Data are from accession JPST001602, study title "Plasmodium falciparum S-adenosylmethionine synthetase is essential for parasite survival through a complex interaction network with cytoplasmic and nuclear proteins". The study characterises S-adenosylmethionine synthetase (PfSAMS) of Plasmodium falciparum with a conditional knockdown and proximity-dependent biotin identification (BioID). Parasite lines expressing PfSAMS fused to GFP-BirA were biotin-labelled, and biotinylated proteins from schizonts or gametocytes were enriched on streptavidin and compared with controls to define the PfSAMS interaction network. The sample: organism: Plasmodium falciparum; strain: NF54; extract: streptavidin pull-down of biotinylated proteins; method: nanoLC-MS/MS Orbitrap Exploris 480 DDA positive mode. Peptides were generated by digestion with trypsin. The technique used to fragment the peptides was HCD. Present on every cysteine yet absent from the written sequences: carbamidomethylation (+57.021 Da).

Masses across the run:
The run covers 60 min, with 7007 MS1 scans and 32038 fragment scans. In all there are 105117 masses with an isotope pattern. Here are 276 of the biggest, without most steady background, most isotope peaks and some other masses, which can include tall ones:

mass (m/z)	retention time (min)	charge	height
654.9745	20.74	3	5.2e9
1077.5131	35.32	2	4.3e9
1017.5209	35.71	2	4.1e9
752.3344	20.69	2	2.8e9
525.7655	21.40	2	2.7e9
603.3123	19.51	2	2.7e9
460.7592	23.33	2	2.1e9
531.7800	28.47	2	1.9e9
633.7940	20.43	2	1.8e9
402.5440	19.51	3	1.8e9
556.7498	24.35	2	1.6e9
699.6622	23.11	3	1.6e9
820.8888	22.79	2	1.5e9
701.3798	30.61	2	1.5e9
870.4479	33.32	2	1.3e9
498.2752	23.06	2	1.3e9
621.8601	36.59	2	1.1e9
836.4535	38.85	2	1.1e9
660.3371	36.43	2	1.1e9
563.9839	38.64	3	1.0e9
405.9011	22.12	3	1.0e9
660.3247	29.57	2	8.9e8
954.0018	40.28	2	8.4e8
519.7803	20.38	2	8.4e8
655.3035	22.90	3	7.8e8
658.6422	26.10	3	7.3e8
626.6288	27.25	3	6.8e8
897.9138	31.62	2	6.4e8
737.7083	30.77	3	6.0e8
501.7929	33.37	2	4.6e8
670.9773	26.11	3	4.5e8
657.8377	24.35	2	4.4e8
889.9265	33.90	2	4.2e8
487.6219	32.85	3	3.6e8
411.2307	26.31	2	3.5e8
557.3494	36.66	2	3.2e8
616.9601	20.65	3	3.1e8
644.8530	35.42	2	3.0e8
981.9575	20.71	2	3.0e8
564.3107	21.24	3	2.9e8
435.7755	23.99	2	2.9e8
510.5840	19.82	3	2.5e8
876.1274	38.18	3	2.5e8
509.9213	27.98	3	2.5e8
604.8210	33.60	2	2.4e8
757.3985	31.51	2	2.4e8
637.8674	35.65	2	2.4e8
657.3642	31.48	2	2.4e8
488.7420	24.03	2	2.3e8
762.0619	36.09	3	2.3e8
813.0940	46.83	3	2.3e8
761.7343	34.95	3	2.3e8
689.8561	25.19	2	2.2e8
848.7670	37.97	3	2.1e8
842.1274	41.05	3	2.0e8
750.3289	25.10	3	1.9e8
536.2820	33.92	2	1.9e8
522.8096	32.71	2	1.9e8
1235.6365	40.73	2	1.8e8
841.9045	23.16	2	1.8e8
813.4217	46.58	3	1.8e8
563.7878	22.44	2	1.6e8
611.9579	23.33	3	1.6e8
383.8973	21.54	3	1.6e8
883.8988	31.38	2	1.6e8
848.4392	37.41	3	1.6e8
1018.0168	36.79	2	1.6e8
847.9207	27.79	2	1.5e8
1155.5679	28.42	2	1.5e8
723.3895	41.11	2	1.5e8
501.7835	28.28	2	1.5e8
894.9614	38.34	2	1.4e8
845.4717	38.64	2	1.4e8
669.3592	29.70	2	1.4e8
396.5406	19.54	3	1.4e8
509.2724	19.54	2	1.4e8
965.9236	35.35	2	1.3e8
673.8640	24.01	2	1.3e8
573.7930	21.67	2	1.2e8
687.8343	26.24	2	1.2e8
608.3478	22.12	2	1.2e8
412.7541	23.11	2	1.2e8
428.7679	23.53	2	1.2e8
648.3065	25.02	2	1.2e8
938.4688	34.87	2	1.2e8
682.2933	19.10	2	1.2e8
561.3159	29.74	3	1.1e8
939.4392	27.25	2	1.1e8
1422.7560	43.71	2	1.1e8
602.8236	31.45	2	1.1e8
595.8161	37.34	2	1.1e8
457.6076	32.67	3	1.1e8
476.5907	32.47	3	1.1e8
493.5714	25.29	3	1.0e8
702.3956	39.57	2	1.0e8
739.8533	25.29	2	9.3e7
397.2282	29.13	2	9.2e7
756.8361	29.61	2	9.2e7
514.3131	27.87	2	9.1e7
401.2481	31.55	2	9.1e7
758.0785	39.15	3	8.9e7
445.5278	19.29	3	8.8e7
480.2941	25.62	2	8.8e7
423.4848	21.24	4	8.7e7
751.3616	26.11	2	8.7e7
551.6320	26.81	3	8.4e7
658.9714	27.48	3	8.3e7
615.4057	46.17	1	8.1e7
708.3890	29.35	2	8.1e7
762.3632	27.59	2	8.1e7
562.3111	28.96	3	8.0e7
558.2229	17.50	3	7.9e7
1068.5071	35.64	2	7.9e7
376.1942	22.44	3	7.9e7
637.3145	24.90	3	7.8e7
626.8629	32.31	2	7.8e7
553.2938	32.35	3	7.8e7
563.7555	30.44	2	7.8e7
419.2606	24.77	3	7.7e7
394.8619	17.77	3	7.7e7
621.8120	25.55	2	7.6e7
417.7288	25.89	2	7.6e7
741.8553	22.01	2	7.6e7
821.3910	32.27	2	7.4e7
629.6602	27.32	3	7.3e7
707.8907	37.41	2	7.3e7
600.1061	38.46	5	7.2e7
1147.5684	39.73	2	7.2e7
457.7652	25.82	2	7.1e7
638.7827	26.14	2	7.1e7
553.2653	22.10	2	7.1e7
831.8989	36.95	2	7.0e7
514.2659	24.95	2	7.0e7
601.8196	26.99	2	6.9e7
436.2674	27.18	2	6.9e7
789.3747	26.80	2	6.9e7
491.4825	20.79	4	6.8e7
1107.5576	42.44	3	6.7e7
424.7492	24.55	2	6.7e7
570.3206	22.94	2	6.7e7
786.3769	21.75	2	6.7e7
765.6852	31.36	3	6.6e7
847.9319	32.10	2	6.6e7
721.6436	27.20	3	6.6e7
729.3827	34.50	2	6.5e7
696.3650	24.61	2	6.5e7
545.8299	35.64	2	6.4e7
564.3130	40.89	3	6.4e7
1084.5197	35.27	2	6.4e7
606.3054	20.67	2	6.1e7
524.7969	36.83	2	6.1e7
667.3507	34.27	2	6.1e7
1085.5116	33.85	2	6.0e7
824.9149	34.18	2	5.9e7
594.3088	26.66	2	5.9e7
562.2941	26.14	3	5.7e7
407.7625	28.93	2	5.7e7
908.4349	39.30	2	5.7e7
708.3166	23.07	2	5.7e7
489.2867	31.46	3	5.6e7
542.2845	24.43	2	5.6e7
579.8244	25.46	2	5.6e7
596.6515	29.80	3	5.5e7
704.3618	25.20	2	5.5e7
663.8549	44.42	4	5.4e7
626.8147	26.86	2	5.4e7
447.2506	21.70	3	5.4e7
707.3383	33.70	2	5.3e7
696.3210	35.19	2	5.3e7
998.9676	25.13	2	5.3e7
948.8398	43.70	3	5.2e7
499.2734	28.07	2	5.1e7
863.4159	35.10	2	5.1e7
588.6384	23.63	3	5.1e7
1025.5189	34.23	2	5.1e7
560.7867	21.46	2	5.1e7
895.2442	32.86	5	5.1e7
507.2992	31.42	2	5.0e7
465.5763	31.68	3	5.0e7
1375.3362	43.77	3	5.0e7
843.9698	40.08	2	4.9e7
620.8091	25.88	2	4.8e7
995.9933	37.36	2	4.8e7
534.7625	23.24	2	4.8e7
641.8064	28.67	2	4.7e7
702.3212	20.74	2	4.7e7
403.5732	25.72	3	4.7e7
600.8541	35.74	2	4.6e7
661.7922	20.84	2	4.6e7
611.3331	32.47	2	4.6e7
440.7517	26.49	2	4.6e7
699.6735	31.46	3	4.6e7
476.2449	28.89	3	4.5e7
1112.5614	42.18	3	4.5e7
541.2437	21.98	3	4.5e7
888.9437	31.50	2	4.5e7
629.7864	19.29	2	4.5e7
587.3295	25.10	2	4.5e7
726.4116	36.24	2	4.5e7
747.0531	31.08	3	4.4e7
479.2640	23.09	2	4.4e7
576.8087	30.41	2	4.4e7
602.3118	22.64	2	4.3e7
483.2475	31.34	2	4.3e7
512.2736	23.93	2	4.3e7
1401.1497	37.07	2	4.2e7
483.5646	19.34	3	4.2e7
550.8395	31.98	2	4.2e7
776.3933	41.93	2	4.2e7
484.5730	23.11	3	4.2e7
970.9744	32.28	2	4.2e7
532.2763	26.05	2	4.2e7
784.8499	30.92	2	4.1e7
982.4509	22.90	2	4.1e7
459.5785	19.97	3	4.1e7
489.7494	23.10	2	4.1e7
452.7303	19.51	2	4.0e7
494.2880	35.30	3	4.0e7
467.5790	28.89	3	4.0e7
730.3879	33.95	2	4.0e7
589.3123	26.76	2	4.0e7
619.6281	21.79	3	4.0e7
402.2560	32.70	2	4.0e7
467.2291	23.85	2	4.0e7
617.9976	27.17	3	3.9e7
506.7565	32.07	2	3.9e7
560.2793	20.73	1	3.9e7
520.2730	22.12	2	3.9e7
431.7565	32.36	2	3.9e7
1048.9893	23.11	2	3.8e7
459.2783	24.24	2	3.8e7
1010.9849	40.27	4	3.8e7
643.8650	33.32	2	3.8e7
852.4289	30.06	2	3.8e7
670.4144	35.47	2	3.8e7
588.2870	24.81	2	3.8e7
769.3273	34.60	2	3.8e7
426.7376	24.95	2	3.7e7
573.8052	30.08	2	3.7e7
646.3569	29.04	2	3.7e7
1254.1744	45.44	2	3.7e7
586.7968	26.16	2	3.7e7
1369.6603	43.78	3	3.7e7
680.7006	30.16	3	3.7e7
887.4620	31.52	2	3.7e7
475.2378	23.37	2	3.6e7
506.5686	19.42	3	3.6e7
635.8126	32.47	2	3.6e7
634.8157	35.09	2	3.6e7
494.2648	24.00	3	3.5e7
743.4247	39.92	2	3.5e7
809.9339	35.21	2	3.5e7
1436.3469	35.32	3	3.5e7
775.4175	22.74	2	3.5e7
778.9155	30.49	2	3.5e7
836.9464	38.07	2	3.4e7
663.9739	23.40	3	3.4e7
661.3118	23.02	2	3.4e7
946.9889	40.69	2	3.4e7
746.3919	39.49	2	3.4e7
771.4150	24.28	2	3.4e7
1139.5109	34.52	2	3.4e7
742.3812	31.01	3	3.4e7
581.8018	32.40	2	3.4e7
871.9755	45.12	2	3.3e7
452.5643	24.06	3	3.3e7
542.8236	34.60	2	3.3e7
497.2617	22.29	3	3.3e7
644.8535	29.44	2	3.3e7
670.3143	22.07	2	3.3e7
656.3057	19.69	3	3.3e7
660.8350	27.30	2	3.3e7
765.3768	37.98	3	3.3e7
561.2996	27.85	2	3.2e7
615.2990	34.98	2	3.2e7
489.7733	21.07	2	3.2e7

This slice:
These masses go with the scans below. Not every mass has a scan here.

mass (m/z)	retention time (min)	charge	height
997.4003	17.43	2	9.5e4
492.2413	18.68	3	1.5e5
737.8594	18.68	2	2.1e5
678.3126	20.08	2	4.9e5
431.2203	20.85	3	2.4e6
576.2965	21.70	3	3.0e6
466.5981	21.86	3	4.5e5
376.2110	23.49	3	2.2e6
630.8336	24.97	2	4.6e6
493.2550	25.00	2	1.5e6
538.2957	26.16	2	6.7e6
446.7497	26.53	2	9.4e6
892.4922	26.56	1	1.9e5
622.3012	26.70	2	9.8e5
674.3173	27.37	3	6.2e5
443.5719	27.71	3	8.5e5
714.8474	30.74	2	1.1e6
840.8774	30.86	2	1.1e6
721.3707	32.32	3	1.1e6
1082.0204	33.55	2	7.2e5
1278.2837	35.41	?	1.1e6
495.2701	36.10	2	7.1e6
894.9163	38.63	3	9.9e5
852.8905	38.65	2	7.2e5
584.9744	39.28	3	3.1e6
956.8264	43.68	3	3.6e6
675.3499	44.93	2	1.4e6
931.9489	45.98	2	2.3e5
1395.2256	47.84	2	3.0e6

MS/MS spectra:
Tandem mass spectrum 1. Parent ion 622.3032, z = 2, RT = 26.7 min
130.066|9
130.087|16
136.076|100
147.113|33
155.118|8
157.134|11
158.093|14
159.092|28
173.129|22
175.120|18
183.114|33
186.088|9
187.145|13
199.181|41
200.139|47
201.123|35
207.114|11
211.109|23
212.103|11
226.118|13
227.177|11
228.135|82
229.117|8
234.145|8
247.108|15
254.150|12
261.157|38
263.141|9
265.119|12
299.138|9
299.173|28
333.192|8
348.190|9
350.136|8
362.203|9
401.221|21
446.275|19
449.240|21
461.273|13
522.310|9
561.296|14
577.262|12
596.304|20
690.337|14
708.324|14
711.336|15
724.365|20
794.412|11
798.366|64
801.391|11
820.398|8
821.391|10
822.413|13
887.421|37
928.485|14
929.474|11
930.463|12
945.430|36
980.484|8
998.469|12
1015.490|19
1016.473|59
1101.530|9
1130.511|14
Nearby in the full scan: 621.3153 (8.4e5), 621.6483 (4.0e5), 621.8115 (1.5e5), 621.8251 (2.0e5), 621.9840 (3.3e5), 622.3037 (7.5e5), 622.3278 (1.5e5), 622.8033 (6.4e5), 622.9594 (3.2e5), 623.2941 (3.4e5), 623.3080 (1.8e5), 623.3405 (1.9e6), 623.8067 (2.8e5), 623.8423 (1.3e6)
Rank 1: LNAFSDFSTNK
Conf.: near certain
Other candidates: none
Labelled peaks: y1-NH3 (130.09); y1 (147.11); a2 (200.14); b2-NH3 (211.11); b2 (228.14); y2 (261.16); b3 (299.17); int(FSD) (350.14); y3 (362.20); y4 (449.24); y5 (596.30); y6 (711.34); y7 (798.37); y8 (945.43); y9-H2O (998.47); y9 (1016.47); y10 (1130.51)

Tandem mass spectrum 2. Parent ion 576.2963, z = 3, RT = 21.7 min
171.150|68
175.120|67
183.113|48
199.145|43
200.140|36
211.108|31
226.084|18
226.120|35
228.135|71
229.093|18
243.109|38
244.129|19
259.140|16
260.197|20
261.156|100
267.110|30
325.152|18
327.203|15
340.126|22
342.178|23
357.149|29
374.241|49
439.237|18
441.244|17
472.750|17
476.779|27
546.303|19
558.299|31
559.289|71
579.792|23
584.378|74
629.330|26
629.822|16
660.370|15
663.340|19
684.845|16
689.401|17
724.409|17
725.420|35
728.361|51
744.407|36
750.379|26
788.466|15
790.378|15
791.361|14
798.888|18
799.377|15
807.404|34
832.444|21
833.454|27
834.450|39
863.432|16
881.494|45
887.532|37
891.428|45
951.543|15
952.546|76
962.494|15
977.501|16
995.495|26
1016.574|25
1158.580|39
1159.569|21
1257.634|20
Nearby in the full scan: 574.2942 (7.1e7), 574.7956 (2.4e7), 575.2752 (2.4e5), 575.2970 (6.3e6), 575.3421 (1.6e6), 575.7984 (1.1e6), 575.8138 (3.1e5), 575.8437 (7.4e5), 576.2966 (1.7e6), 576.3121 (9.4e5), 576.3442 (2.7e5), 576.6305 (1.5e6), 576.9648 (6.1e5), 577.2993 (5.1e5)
Rank 1: INNQVYNHCPILNK
Conf.: near certain
Other candidates: none
Labelled peaks: a2 (200.14); b2-NH3 (211.11); b2 (228.14); y2-NH3 (244.13); y2 (261.16); b3-NH3 (325.15); b3 (342.18); y3 (374.24); y7^2 (441.24); y9^2 (579.79); y5 (584.38); y10^2 (629.33); y11-NH3^2 (684.85); y6 (744.41); y12^2 (750.38); y13-NH3^2 (798.89); y13^2 (807.40); y8 (995.50); y9 (1158.58); y10 (1257.63)

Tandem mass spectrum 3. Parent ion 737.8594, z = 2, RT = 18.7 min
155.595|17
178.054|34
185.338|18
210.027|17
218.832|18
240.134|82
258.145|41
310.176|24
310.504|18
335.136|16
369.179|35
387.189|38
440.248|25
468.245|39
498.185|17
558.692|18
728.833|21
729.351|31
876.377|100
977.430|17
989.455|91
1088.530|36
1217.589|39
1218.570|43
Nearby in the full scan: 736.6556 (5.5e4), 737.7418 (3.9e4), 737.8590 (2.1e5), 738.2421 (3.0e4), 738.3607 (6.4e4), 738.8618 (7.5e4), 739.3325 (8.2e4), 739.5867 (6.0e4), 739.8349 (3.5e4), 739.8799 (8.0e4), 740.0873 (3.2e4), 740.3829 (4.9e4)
Rank 1: EKEVISSNDYYK
Conf.: very likely
Other candidates: none
Labelled peaks: b2-H2O (240.13); b2 (258.15); y2 (310.18); b3-H2O (369.18); b3 (387.19); b4-H2O (468.25); precursor-NH3^2 (729.35); y7 (876.38); y8 (989.46); y9 (1088.53)

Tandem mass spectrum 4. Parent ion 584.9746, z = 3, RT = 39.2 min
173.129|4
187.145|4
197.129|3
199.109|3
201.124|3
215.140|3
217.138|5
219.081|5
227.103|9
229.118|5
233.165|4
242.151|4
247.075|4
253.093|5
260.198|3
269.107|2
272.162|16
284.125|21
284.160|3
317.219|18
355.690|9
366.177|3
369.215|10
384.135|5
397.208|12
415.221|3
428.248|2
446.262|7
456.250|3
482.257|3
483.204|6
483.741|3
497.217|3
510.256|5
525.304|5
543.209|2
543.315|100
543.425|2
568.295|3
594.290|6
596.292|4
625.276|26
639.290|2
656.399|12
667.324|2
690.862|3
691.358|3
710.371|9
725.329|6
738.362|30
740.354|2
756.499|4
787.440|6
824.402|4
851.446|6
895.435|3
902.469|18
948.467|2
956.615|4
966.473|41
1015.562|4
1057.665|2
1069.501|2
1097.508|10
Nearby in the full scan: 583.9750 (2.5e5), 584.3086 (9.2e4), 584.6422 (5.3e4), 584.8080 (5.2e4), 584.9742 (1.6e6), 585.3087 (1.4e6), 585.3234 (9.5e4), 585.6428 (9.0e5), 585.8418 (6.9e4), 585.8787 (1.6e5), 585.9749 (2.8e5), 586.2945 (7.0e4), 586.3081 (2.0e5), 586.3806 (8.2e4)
Rank 1: AAVMHDIIDMIPEGLK
Conf.: near certain
Other candidates: none
Labelled peaks: int(PE-CO) (199.11); int(DI-CO) (201.12); int(DM-CO) (219.08); int(PE) (227.10); int(DI) (229.12); b3 (242.15); int(DM) (247.08); int(HD) (253.09); y2 (260.20); int(MH) (269.11); y5^2 (272.16); int(PEG) (284.13); y3 (317.22); int(HDI) (366.18); int(MHD) (384.14); int(IPEG) (397.21); y4-H2O (428.25); y4 (446.26); a5 (482.26); int(VMHD) (483.20); b9^2 (483.74); int(MHDI) (497.22); b5 (510.26); y5-H2O (525.30); y5 (543.32); b6 (625.28); y6 (656.40); y12^2 (690.86); y12^2 13C (691.36); a7 (710.37); b7 (738.36); y7 (787.44); b8 (851.45); y8 (902.47); b9-H2O (948.47); b9 (966.47); b10 (1097.51)

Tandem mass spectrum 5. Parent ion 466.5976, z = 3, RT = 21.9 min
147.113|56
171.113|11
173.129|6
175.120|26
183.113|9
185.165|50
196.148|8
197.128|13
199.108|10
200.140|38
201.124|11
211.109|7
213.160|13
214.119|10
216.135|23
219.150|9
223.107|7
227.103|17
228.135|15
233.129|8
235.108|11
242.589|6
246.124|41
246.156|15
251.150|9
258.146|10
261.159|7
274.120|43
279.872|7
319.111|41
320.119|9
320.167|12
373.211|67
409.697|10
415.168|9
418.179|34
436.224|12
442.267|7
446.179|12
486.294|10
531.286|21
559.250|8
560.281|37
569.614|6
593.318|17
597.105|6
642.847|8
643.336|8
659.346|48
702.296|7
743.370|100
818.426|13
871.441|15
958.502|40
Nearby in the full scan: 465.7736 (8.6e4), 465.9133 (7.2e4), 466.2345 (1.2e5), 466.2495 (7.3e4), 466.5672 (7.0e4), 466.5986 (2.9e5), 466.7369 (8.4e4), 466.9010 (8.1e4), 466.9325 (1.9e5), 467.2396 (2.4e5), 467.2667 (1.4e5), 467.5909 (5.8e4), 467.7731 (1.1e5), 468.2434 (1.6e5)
Rank 1: IVNISKPDINER
Conf.: very likely
Other candidates: none
Labelled peaks: y1 (175.12); a2 (185.17); b2 (213.16); y4 (531.29); y10^2 (593.32); y11^2 (642.85); y6 (743.37); y8 (958.50)

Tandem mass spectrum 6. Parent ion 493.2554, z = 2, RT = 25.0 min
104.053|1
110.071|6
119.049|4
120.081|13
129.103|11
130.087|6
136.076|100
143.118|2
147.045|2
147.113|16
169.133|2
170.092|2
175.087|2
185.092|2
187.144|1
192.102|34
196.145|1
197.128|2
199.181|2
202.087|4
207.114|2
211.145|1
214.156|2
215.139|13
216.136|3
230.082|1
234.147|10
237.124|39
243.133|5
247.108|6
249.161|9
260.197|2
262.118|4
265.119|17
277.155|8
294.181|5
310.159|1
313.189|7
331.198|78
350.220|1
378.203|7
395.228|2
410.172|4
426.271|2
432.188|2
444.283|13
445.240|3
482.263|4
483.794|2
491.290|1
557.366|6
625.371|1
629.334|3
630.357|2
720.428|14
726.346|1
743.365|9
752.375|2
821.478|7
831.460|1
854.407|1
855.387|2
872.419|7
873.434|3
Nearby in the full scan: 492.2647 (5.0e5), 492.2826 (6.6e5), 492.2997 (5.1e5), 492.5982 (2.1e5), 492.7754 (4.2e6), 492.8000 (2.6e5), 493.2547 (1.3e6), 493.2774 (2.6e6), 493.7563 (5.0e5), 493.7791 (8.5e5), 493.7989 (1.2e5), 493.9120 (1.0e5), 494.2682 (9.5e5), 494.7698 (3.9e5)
Rank 1: LENFSTFK
Conf.: near certain
Other candidates: none
Labelled peaks: imm F (120.08); y1-H2O (129.10); y1-NH3 (130.09); y1 (147.11); a2 (215.14); b2 (243.13); y2-NH3 (277.16); y2 (294.18); y3-NH3 (378.20); y3 (395.23); y4 (482.26); y5 (629.33); y6-NH3 (726.35); y6 (743.37); y7-H2O (854.41); y7-NH3 (855.39); y7 (872.42)

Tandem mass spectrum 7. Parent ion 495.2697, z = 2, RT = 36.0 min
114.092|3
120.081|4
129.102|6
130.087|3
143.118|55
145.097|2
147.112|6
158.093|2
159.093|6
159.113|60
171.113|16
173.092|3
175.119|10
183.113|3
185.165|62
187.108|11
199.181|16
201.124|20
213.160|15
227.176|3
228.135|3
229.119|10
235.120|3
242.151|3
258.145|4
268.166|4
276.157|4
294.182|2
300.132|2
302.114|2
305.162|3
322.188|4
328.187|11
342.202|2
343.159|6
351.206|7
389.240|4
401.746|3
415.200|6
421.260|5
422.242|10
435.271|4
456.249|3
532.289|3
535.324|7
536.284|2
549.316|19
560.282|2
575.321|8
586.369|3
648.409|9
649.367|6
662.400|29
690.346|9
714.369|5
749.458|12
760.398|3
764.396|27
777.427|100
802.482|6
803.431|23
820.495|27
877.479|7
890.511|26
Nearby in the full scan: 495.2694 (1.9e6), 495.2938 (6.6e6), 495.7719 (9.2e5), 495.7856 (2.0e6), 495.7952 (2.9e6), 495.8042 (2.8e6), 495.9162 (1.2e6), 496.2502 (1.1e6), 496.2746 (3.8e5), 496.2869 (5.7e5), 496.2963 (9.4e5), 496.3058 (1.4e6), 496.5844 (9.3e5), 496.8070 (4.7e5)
Rank 1: SVLDWLEK
Conf.: near certain
Other candidates: none
Labelled peaks: y1-H2O (129.10); y1-NH3 (130.09); y1 (147.11); imm W (159.09); a2 (159.11); b2 (187.11); y2-H2O (258.15); y2 (276.16); y3 (389.24); y4 (575.32); y5 (690.35); y6 (803.43)
Likely co-fragmented peptide: VLDINLFR/2 at m/z 495.29, with y1 (175.12); b2 (213.16); y2 (322.19); b3 (328.19); y3 (435.27); y4 (549.32); y5 (662.40); y6 (777.43); y7 (890.51)

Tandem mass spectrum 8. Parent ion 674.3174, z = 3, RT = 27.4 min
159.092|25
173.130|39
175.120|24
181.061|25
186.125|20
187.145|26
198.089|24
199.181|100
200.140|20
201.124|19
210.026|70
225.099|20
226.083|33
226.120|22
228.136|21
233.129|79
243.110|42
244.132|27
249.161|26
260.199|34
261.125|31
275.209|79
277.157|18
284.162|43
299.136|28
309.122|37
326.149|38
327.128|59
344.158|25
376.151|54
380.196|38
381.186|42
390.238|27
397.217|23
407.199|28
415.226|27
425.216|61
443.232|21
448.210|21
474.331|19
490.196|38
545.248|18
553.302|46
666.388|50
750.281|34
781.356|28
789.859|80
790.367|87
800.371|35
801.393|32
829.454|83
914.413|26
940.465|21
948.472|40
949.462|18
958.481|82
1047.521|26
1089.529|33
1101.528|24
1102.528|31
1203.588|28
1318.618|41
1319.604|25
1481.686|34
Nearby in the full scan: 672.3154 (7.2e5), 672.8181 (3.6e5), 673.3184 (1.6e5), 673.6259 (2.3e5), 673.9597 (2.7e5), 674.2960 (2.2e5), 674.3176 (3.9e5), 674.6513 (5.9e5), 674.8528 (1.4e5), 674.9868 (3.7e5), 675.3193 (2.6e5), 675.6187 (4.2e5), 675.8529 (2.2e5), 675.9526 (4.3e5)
Rank 1: QNTVPYDNMEYLYDKK
Conf.: near certain
Other candidates: none
Labelled peaks: int(TV-CO) (173.13); int(TV) (201.12); b2-H2O (225.10); b2-NH3 (226.08); int(PY-CO) (233.13); b2 (243.11); int(DK) (244.13); int(PY) (261.13); y2 (275.21); y4^2 (277.16); b3-H2O (326.15); b3-NH3 (327.13); b3 (344.16); int(PYD) (376.15); y3 (390.24); int(YDK) (407.20); y6^2 (415.23); b4-H2O (425.22); b4 (443.23); int(PYDN) (490.20); y4 (553.30); y5 (666.39); int(PYDNME) (750.28); y12-NH3^2 (781.36); y12^2 (789.86); y12^2 13C (790.37); b7-H2O (800.37); y6 (829.45); b8-H2O (914.41); y7-H2O (940.47); y7 (958.48); y8 (1089.53); y9 (1203.59); y10 (1318.62); y11 (1481.69)

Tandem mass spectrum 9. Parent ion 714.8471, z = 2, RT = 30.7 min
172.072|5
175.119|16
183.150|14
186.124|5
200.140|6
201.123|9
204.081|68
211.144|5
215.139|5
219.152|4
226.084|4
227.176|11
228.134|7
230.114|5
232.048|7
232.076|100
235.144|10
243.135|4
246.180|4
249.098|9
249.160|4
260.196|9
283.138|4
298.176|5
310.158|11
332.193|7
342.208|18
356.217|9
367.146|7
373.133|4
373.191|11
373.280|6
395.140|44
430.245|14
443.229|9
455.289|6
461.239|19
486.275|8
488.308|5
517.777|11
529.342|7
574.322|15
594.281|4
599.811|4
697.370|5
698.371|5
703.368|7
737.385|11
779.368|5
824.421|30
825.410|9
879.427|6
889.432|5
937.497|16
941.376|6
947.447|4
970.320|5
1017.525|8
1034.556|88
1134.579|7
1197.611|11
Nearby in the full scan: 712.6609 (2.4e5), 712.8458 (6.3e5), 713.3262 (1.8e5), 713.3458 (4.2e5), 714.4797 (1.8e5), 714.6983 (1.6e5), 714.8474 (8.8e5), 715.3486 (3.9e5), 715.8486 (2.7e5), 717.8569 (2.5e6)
Rank 1: CAYPLSYIENAK
Conf.: near certain
Other candidates: none
Labelled peaks: int(PL-CO) (183.15); y2-H2O (200.14); y2-NH3 (201.12); a2 (204.08); int(PL) (211.14); int(IE-CO) (215.14); b2 (232.08); int(IE) (243.14); int(PLS) (298.18); y3 (332.19); a3 (367.15); b3 (395.14); y4-H2O (443.23); y4 (461.24); y9^2 (517.78); y5 (574.32); int(PLSYIE) (703.37); y6 (737.39); y7 (824.42); y8 (937.50); y9-NH3 (1017.53); y9 (1034.56); y10 (1197.61)

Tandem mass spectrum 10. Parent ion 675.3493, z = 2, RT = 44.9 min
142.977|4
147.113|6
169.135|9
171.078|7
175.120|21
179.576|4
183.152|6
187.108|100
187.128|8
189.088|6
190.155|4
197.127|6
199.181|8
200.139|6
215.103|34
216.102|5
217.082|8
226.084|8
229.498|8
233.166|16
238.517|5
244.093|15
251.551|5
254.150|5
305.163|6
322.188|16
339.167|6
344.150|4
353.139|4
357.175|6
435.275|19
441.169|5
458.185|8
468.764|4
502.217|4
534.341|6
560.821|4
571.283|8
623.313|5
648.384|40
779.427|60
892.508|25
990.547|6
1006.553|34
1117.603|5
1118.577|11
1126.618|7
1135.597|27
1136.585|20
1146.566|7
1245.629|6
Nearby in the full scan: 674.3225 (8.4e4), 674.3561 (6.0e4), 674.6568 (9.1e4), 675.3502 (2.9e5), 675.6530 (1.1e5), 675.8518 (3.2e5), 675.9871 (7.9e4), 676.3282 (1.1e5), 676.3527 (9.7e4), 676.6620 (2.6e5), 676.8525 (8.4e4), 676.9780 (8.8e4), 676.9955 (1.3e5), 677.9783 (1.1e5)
Rank 1: DVENLMNVLFR
Conf.: near certain
Other candidates: none
Labelled peaks: y1 (175.12); a2 (187.11); b2 (215.10); int(EN-H2O) (226.08); int(EN) (244.09); y2-NH3 (305.16); y2 (322.19); int(ENL-H2O) (339.17); b3 (344.15); int(ENL) (357.18); y3 (435.28); b4-NH3 (441.17); b4 (458.19); y4 (534.34); y5 (648.38); y6 (779.43); y7 (892.51); y8 (1006.55); y9-NH3 (1118.58); y9 (1135.60)

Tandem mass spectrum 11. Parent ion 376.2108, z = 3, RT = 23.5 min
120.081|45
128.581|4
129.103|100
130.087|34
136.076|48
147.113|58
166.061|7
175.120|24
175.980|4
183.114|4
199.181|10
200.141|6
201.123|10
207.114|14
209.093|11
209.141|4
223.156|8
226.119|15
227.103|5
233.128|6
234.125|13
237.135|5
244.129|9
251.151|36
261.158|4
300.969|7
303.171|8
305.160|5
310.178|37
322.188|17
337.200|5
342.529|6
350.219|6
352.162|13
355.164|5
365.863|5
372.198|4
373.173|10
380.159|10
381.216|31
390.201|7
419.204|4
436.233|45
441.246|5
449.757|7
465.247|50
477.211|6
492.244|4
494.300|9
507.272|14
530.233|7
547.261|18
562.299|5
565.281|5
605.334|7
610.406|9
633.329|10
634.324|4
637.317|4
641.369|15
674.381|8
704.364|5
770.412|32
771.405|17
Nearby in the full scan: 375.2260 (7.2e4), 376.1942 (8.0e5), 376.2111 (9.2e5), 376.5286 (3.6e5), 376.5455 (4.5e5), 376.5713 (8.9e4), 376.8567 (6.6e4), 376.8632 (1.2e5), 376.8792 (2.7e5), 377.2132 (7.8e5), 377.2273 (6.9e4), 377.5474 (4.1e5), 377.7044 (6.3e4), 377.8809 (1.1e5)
Rank 1: IDKEFLAYK
Conf.: near certain
Other candidates: none
Labelled peaks: imm F (120.08); y1-H2O (129.10); y1-NH3 (130.09); imm Y (136.08); y1 (147.11); a2 (201.12); y2 (310.18); int(DKE-H2O) (355.16); int(DKE) (373.17); y3 (381.22); y7-NH3^2 (441.25); y7^2 (449.76); y4 (494.30); y8^2 (507.27); a5 (605.33); b5 (633.33); y5 (641.37); y6 (770.41)
Likely co-fragmented peptide: LHVDPENFR/3 at m/z 376.19, with y1 (175.12); b2 (251.15); y2 (322.19); b3 (350.22); y3 (436.23); b4 (465.25); b5 (562.30)

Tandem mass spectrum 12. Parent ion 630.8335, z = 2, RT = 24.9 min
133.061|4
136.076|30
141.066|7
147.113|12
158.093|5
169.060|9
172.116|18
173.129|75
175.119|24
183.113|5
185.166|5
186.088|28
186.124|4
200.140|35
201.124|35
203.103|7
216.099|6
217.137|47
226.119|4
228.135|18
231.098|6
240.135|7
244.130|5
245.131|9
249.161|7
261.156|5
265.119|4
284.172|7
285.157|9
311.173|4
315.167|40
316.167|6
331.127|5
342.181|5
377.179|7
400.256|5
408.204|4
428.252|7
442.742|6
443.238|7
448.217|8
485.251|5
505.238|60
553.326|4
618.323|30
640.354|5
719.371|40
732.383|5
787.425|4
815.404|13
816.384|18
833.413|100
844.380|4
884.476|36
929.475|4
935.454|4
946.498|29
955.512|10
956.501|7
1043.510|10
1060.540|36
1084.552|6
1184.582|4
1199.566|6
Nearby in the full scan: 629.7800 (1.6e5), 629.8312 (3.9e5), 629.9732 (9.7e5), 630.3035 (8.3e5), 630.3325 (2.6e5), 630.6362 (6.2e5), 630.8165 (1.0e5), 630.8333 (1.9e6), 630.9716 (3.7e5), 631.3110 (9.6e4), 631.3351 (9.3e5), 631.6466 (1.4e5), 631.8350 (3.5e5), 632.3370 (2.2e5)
Rank 1: SLNINTIGASDR
Conf.: near certain
Other candidates: none
Labelled peaks: y1-NH3 (158.09); a2 (173.13); y1 (175.12); b2-H2O (183.11); int(LN-CO) (200.14); b2 (201.12); int(NT) (216.10); int(LN) (228.14); b3 (315.17); int(GASD) (331.13); int(NIN) (342.18); y3 (377.18); a4 (400.26); y8-H2O^2 (408.20); b4 (428.25); y4 (448.22); y5 (505.24); y6 (618.32); y7 (719.37); y8-H2O (815.40); y8-NH3 (816.38); y8 (833.41); y9-NH3 (929.48); y9 (946.50); y10-NH3 (1043.51); y10 (1060.54)

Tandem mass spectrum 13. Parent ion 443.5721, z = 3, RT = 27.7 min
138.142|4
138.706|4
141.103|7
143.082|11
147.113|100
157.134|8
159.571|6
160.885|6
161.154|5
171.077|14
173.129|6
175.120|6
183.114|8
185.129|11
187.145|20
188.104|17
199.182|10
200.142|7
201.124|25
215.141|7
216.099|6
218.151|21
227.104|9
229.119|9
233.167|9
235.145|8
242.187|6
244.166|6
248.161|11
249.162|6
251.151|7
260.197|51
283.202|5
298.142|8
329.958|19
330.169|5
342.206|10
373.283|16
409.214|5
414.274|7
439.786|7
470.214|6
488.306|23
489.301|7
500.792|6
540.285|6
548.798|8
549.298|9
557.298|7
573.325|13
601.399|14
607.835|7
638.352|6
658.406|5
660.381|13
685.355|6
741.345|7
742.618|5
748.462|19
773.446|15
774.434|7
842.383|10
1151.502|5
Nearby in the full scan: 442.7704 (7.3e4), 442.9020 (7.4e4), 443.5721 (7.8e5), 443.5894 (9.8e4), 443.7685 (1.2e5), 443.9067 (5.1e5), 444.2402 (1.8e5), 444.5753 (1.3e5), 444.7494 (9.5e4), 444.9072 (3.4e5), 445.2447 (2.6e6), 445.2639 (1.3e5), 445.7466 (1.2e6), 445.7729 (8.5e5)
Rank 1: NTNNHFIDIIK
Conf.: near certain
Other candidates: none
Labelled peaks: y1 (147.11); y3^2 (187.15); a2 (188.10); b2 (216.10); y2-H2O (242.19); y2 (260.20); int(IDI) (342.21); y3 (373.28); y4 (488.31); y9-NH3^2 (548.80); y9-NH3^2 13C (549.30); y5 (601.40); y10^2 (607.84); y6 (748.46)

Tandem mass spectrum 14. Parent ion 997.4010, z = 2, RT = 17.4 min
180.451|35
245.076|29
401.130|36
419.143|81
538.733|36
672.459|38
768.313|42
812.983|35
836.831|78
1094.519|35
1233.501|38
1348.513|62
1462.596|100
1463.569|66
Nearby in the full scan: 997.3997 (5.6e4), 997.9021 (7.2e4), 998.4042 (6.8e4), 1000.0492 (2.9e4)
Rank 1: SSEDINDSSYQDNNDYK
Conf.: very likely
Other candidates: none
Labelled peaks: int(ED) (245.08); b4-H2O (401.13); b4 (419.14); y6 (768.31); y14-H2O^2 (836.83); y10 (1233.50); y11 (1348.51); y12 (1462.60)

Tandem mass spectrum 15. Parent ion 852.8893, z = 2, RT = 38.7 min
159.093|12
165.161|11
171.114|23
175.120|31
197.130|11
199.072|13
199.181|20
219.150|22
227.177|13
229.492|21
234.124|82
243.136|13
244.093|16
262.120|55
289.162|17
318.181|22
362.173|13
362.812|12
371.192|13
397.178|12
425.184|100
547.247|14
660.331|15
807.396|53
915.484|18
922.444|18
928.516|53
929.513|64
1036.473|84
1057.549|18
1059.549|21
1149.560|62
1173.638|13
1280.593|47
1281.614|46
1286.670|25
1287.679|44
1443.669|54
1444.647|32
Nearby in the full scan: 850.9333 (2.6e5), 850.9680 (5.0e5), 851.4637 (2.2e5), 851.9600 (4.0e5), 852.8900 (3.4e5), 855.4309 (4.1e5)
Rank 1: NFYMINDFLEENR
Conf.: near certain
Other candidates: none
Labelled peaks: y1 (175.12); a2 (234.12); int(LE) (243.14); int(EN) (244.09); b2 (262.12); y2 (289.16); b3 (425.18); y4 (547.25); y5 (660.33); y6 (807.40); y7 (922.44); y8 (1036.47); y9 (1149.56); y10 (1280.59); y11 (1443.67)

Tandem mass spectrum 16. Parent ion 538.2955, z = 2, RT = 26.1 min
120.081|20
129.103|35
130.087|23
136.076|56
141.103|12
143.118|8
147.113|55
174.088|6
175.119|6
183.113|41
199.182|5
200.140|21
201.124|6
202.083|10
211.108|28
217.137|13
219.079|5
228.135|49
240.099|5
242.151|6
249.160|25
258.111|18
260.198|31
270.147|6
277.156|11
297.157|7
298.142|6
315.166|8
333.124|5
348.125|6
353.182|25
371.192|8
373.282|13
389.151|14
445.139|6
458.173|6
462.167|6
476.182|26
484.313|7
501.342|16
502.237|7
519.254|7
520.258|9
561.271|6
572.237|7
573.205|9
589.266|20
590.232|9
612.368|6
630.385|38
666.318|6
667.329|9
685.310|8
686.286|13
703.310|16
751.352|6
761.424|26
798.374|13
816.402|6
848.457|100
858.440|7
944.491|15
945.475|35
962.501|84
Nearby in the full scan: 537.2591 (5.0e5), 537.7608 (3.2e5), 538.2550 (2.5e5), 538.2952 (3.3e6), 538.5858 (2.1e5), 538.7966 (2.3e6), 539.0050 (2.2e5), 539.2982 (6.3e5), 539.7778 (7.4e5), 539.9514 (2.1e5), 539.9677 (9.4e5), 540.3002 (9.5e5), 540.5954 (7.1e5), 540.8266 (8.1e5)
Rank 1: INSMEQIIK
Conf.: near certain
Other candidates: none
Labelled peaks: y1-H2O (129.10); y1-NH3 (130.09); y1 (147.11); int(NS-CO) (174.09); a2 (200.14); int(NS) (202.08); b2-NH3 (211.11); int(SM) (219.08); b2 (228.14); int(EQ-H2O) (240.10); int(QI) (242.15); int(EQ) (258.11); y2 (260.20); b3-H2O (297.16); b3-NH3 (298.14); b3 (315.17); int(NSM) (333.12); int(SME) (348.13); int(EQI-H2O) (353.18); int(EQI) (371.19); y3 (373.28); int(MEQ) (389.15); int(NSME) (462.17); int(SMEQ) (476.18); y4-NH3 (484.31); y4 (501.34); int(MEQI) (502.24); y5-H2O (612.37); y5 (630.39); b6-NH3 (686.29); b6 (703.31); y6 (761.42); b7 (816.40); y7 (848.46); y8-H2O (944.49); y8-NH3 (945.48); y8 (962.50)

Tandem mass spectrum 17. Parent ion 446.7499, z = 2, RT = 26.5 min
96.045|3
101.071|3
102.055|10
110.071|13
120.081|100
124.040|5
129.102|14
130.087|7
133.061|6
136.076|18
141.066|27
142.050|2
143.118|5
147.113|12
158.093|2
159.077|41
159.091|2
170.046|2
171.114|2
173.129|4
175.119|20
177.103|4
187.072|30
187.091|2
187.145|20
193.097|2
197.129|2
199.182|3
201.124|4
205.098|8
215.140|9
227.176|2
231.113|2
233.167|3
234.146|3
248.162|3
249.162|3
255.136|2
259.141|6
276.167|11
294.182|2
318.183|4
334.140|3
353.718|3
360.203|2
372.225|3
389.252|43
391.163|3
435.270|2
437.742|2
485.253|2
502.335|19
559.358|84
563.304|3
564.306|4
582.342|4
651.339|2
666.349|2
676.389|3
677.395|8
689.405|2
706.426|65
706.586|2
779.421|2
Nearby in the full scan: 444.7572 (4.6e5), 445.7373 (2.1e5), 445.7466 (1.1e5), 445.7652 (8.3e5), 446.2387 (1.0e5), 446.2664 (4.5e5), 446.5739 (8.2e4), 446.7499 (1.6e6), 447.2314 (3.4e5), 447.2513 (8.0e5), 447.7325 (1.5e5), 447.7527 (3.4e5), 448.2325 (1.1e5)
Rank 1: GEFGIITR
Conf.: near certain
Other candidates: none
Labelled peaks: imm E (102.06); imm F (120.08); int(GI-CO) (143.12); y1-NH3 (158.09); a2 (159.08); int(GI) (171.11); y1 (175.12); int(FG-CO) (177.10); b2 (187.07); int(IT-CO) (187.15); int(IT-H2O) (197.13); int(II-CO) (199.18); int(FG) (205.10); int(IT) (215.14); int(II) (227.18); y2-NH3 (259.14); y2 (276.17); int(FGI) (318.18); b3 (334.14); y6^2 (353.72); y3-NH3 (372.23); y3 (389.25); b4 (391.16); precursor-H2O^2 (437.74); y4 (502.34); y5 (559.36); y6-NH3 (689.41); y6 (706.43)

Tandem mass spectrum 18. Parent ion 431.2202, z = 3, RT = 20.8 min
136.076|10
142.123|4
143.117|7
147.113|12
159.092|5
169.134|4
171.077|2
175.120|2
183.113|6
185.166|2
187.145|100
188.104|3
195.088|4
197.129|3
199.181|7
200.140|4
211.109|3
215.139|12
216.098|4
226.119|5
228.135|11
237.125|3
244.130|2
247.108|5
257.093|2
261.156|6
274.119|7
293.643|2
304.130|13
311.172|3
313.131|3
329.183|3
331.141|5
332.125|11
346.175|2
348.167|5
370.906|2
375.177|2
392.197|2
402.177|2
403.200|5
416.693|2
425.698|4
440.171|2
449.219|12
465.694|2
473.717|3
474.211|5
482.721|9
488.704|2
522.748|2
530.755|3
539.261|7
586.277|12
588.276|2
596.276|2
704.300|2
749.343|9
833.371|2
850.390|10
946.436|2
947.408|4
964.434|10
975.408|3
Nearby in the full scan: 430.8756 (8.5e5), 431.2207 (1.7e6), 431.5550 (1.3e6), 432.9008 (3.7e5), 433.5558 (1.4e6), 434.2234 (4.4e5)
Rank 1: TLLNTYHGMNK
Conf.: near certain
Other candidates: none
Labelled peaks: imm Y (136.08); y1 (147.11); a2 (187.15); int(NT-CO) (188.10); int(HG) (195.09); b2-H2O (197.13); int(LN-CO) (200.14); b2 (215.14); int(NT) (216.10); int(LN) (228.14); y2-NH3 (244.13); y2 (261.16); y5^2 (293.64); int(LNT-H2O) (311.17); int(LNT) (329.18); y6^2 (375.18); y3 (392.20); int(TYH) (402.18); y7-H2O^2 (416.69); y7^2 (425.70); int(HGMN) (440.17); y4 (449.22); y8-H2O^2 (473.72); y8-NH3^2 (474.21); y8^2 (482.72); y9^2 (539.26); y5 (586.28); y6 (749.34); y7-NH3 (833.37); y7 (850.39); y8-NH3 (947.41); y8 (964.43)

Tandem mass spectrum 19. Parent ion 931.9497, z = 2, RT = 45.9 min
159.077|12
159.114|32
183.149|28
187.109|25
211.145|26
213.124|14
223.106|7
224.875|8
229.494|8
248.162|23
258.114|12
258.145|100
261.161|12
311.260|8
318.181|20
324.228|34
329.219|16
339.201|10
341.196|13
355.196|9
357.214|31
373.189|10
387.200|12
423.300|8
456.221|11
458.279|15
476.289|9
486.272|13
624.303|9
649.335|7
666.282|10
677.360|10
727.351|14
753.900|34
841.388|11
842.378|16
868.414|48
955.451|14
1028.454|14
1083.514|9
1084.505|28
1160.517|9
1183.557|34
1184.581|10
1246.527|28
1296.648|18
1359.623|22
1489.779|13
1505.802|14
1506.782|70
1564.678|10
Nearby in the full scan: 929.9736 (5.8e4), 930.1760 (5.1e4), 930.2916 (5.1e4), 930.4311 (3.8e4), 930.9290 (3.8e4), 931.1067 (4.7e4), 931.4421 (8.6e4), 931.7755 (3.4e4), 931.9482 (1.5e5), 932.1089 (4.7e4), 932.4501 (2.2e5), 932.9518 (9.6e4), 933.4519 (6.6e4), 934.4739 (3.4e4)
Rank 1: SVLGFLSMCPFNFDTK
Conf.: near certain
Other candidates: none
Labelled peaks: a2 (159.11); b2 (187.11); y2 (248.16); int(LGF) (318.18); a4 (329.22); b4-H2O (339.20); b4 (357.21); b5-H2O (486.27); y5 (624.30); y8 (1028.45); y10 (1246.53); y11 (1359.62)

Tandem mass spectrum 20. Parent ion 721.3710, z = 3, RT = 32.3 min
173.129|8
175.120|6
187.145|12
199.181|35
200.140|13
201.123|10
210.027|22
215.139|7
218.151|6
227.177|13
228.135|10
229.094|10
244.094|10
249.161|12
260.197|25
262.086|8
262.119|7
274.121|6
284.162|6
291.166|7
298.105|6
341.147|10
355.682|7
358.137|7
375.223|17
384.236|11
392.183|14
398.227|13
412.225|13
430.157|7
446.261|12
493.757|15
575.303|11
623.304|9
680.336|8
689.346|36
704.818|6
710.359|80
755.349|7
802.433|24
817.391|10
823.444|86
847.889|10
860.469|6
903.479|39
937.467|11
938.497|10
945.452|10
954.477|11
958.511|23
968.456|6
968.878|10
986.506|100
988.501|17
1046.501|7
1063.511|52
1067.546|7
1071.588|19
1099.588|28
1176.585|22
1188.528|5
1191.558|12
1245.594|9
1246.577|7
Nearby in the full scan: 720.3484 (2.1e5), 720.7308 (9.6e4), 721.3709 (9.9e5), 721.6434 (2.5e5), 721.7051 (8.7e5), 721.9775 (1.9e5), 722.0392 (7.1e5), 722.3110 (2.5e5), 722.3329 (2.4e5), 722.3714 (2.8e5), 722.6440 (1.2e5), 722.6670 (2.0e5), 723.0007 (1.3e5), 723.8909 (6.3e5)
Rank 1: NIRPNDLYLCTLNEADLK
Conf.: near certain
Other candidates: none
Labelled peaks: int(TL-CO) (187.15); a2 (200.14); int(TL) (215.14); b2 (228.14); int(NE) (244.09); y2 (260.20); int(CT) (262.09); int(LC) (274.12); b6^2 (355.68); y3 (375.22); b3 (384.24); int(DLY) (392.18); b7^2 (412.23); int(NEAD) (430.16); y4 (446.26); b8^2 (493.76); y5 (575.30); y6 (689.35); b6 (710.36); y7 (802.43); b7 (823.44); y8 (903.48); a8 (958.51); b8 (986.51); y9 (1063.51); a9 (1071.59); b9 (1099.59); y10 (1176.59)

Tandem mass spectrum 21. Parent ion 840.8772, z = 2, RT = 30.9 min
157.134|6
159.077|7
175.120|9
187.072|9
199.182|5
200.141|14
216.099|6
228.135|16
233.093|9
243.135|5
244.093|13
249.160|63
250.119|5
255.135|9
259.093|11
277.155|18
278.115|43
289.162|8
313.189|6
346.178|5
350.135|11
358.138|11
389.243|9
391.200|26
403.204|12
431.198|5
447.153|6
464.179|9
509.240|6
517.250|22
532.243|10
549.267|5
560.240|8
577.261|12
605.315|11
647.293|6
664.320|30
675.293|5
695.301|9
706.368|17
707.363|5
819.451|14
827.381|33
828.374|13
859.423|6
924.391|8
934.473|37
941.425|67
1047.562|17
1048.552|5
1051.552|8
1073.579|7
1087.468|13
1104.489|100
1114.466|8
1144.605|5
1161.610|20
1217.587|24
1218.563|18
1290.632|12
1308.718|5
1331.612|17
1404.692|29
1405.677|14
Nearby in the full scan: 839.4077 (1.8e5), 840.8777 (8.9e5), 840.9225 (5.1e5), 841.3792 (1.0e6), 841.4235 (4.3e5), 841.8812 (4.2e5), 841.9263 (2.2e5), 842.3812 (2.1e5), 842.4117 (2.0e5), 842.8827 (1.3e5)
Rank 1: GEYNLYNYFNNNR
Conf.: near certain
Other candidates: none
Labelled peaks: a2 (159.08); y1 (175.12); b2 (187.07); int(NL-CO) (200.14); int(NL) (228.14); int(YN-CO) (250.12); int(YN) (278.12); y2 (289.16); b3 (350.14); y3 (403.20); b4-NH3 (447.15); b4 (464.18); y4 (517.25); a5 (549.27); b5-NH3 (560.24); b5 (577.26); y5-NH3 (647.29); y5 (664.32); y6 (827.38); y7-NH3 (924.39); y7 (941.43); y8-NH3 (1087.47); y8 (1104.49); y9 (1217.59); y10 (1331.61)
Likely co-fragmented peptide: YINENIDLTSELEK/2 at m/z 840.92, with b2 (277.16); y3 (389.24); b3 (391.20); y5 (605.32); y6 (706.37); y7 (819.45); y8 (934.47); y9 (1047.56); y10 (1161.61); y12 (1404.69)

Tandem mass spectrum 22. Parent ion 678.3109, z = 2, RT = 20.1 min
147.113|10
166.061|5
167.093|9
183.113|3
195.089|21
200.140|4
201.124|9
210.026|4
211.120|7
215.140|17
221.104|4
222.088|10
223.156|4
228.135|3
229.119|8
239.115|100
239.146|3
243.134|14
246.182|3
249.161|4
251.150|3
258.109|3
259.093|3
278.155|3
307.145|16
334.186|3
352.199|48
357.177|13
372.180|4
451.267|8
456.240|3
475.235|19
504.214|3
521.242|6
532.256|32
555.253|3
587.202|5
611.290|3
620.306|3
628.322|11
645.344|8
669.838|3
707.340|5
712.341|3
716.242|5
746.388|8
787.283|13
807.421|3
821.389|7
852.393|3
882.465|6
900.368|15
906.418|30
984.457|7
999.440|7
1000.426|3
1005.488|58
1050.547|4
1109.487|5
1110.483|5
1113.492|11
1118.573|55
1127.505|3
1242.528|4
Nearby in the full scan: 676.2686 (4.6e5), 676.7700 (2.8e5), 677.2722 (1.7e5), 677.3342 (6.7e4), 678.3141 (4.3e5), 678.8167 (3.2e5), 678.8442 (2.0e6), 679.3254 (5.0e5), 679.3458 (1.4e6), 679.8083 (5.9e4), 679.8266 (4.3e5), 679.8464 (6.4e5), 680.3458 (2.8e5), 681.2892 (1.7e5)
Rank 1: IEEYNSVNEMK
Conf.: very likely
Other candidates: none
Labelled peaks: y1 (147.11); a2 (215.14); b2 (243.13); y2 (278.16); b3 (372.18); y4-NH3 (504.21); y4 (521.24); y5 (620.31); y6 (707.34); y7 (821.39); y8 (984.46); y9 (1113.49); y10 (1242.53)
Likely co-fragmented peptide: THIVCTLGPACK/2 at m/z 678.84, with b2 (239.12); y2 (307.15); b3 (352.20); b4 (451.27); y4 (475.24); y5 (532.26); y6 (645.34); y7 (746.39); y8 (906.42); y9 (1005.49); b10 (1050.55); y10 (1118.57)

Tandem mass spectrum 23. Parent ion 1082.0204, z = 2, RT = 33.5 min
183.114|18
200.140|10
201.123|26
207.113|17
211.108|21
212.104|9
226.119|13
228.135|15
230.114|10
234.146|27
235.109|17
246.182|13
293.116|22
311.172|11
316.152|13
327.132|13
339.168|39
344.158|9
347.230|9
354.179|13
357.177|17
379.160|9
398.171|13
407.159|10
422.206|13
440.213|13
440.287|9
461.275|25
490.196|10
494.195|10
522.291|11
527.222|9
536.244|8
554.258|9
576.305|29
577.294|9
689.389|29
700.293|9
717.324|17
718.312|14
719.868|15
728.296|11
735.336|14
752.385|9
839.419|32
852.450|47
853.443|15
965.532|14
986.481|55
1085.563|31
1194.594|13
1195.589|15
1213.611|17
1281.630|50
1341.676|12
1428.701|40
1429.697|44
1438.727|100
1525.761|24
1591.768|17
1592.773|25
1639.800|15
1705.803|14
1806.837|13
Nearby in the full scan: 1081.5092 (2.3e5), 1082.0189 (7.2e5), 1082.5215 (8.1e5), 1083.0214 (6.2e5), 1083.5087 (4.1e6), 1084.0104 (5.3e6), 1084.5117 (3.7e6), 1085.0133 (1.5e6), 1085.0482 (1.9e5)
Rank 1: EVQTNYFSNDIYLDNISK
Conf.: near certain
Other candidates: none
Labelled peaks: int(VQ-CO) (200.14); a2 (201.12); int(FS-CO) (207.11); b2-H2O (211.11); int(QT-H2O) (212.10); int(VQ) (228.14); int(QT) (230.11); y2 (234.15); int(FS) (235.11); b3-H2O (339.17); int(QTN) (344.16); y3 (347.23); b3 (357.18); int(TNY) (379.16); int(YFS) (398.17); b4-H2O (440.21); y4 (461.28); b5-H2O (554.26); y5 (576.31); y6 (689.39); b6-H2O (717.32); b6-NH3 (718.31); b6 (735.34); y7 (852.45); y8 (965.53); y10 (1194.59); y10 13C (1195.59); y11 (1281.63); y12 (1428.70); y12 13C (1429.70); y13 (1591.77); y13 13C (1592.77); y14 (1705.80); y15 (1806.84)

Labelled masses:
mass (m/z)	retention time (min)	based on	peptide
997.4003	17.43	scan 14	SSEDINDSSYQDNNDYK
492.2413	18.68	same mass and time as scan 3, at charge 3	EKEVISSNDYYK
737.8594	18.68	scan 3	EKEVISSNDYYK
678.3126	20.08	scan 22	IEEYNSVNEMK
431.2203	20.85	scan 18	TLLNTYHGMNK
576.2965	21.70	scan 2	INNQVYNHCPILNK
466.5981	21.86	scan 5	IVNISKPDINER
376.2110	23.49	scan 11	IDKEFLAYK
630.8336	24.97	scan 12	SLNINTIGASDR
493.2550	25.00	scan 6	LENFSTFK
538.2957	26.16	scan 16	INSMEQIIK
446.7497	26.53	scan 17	GEFGIITR
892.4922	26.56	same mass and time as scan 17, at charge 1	GEFGIITR
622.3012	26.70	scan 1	LNAFSDFSTNK
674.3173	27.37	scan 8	QNTVPYDNMEYLYDKK
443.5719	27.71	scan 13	NTNNHFIDIIK
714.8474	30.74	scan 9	CAYPLSYIENAK
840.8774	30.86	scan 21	GEYNLYNYFNNNR
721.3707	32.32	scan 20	NIRPNDLYLCTLNEADLK
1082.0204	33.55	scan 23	EVQTNYFSNDIYLDNISK
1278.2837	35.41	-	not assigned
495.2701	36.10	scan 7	SVLDWLEK
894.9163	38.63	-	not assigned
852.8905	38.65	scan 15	NFYMINDFLEENR
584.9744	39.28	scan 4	AAVMHDIIDMIPEGLK
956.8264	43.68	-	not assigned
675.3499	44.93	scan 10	DVENLMNVLFR
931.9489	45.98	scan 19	SVLGFLSMCPFNFDTK
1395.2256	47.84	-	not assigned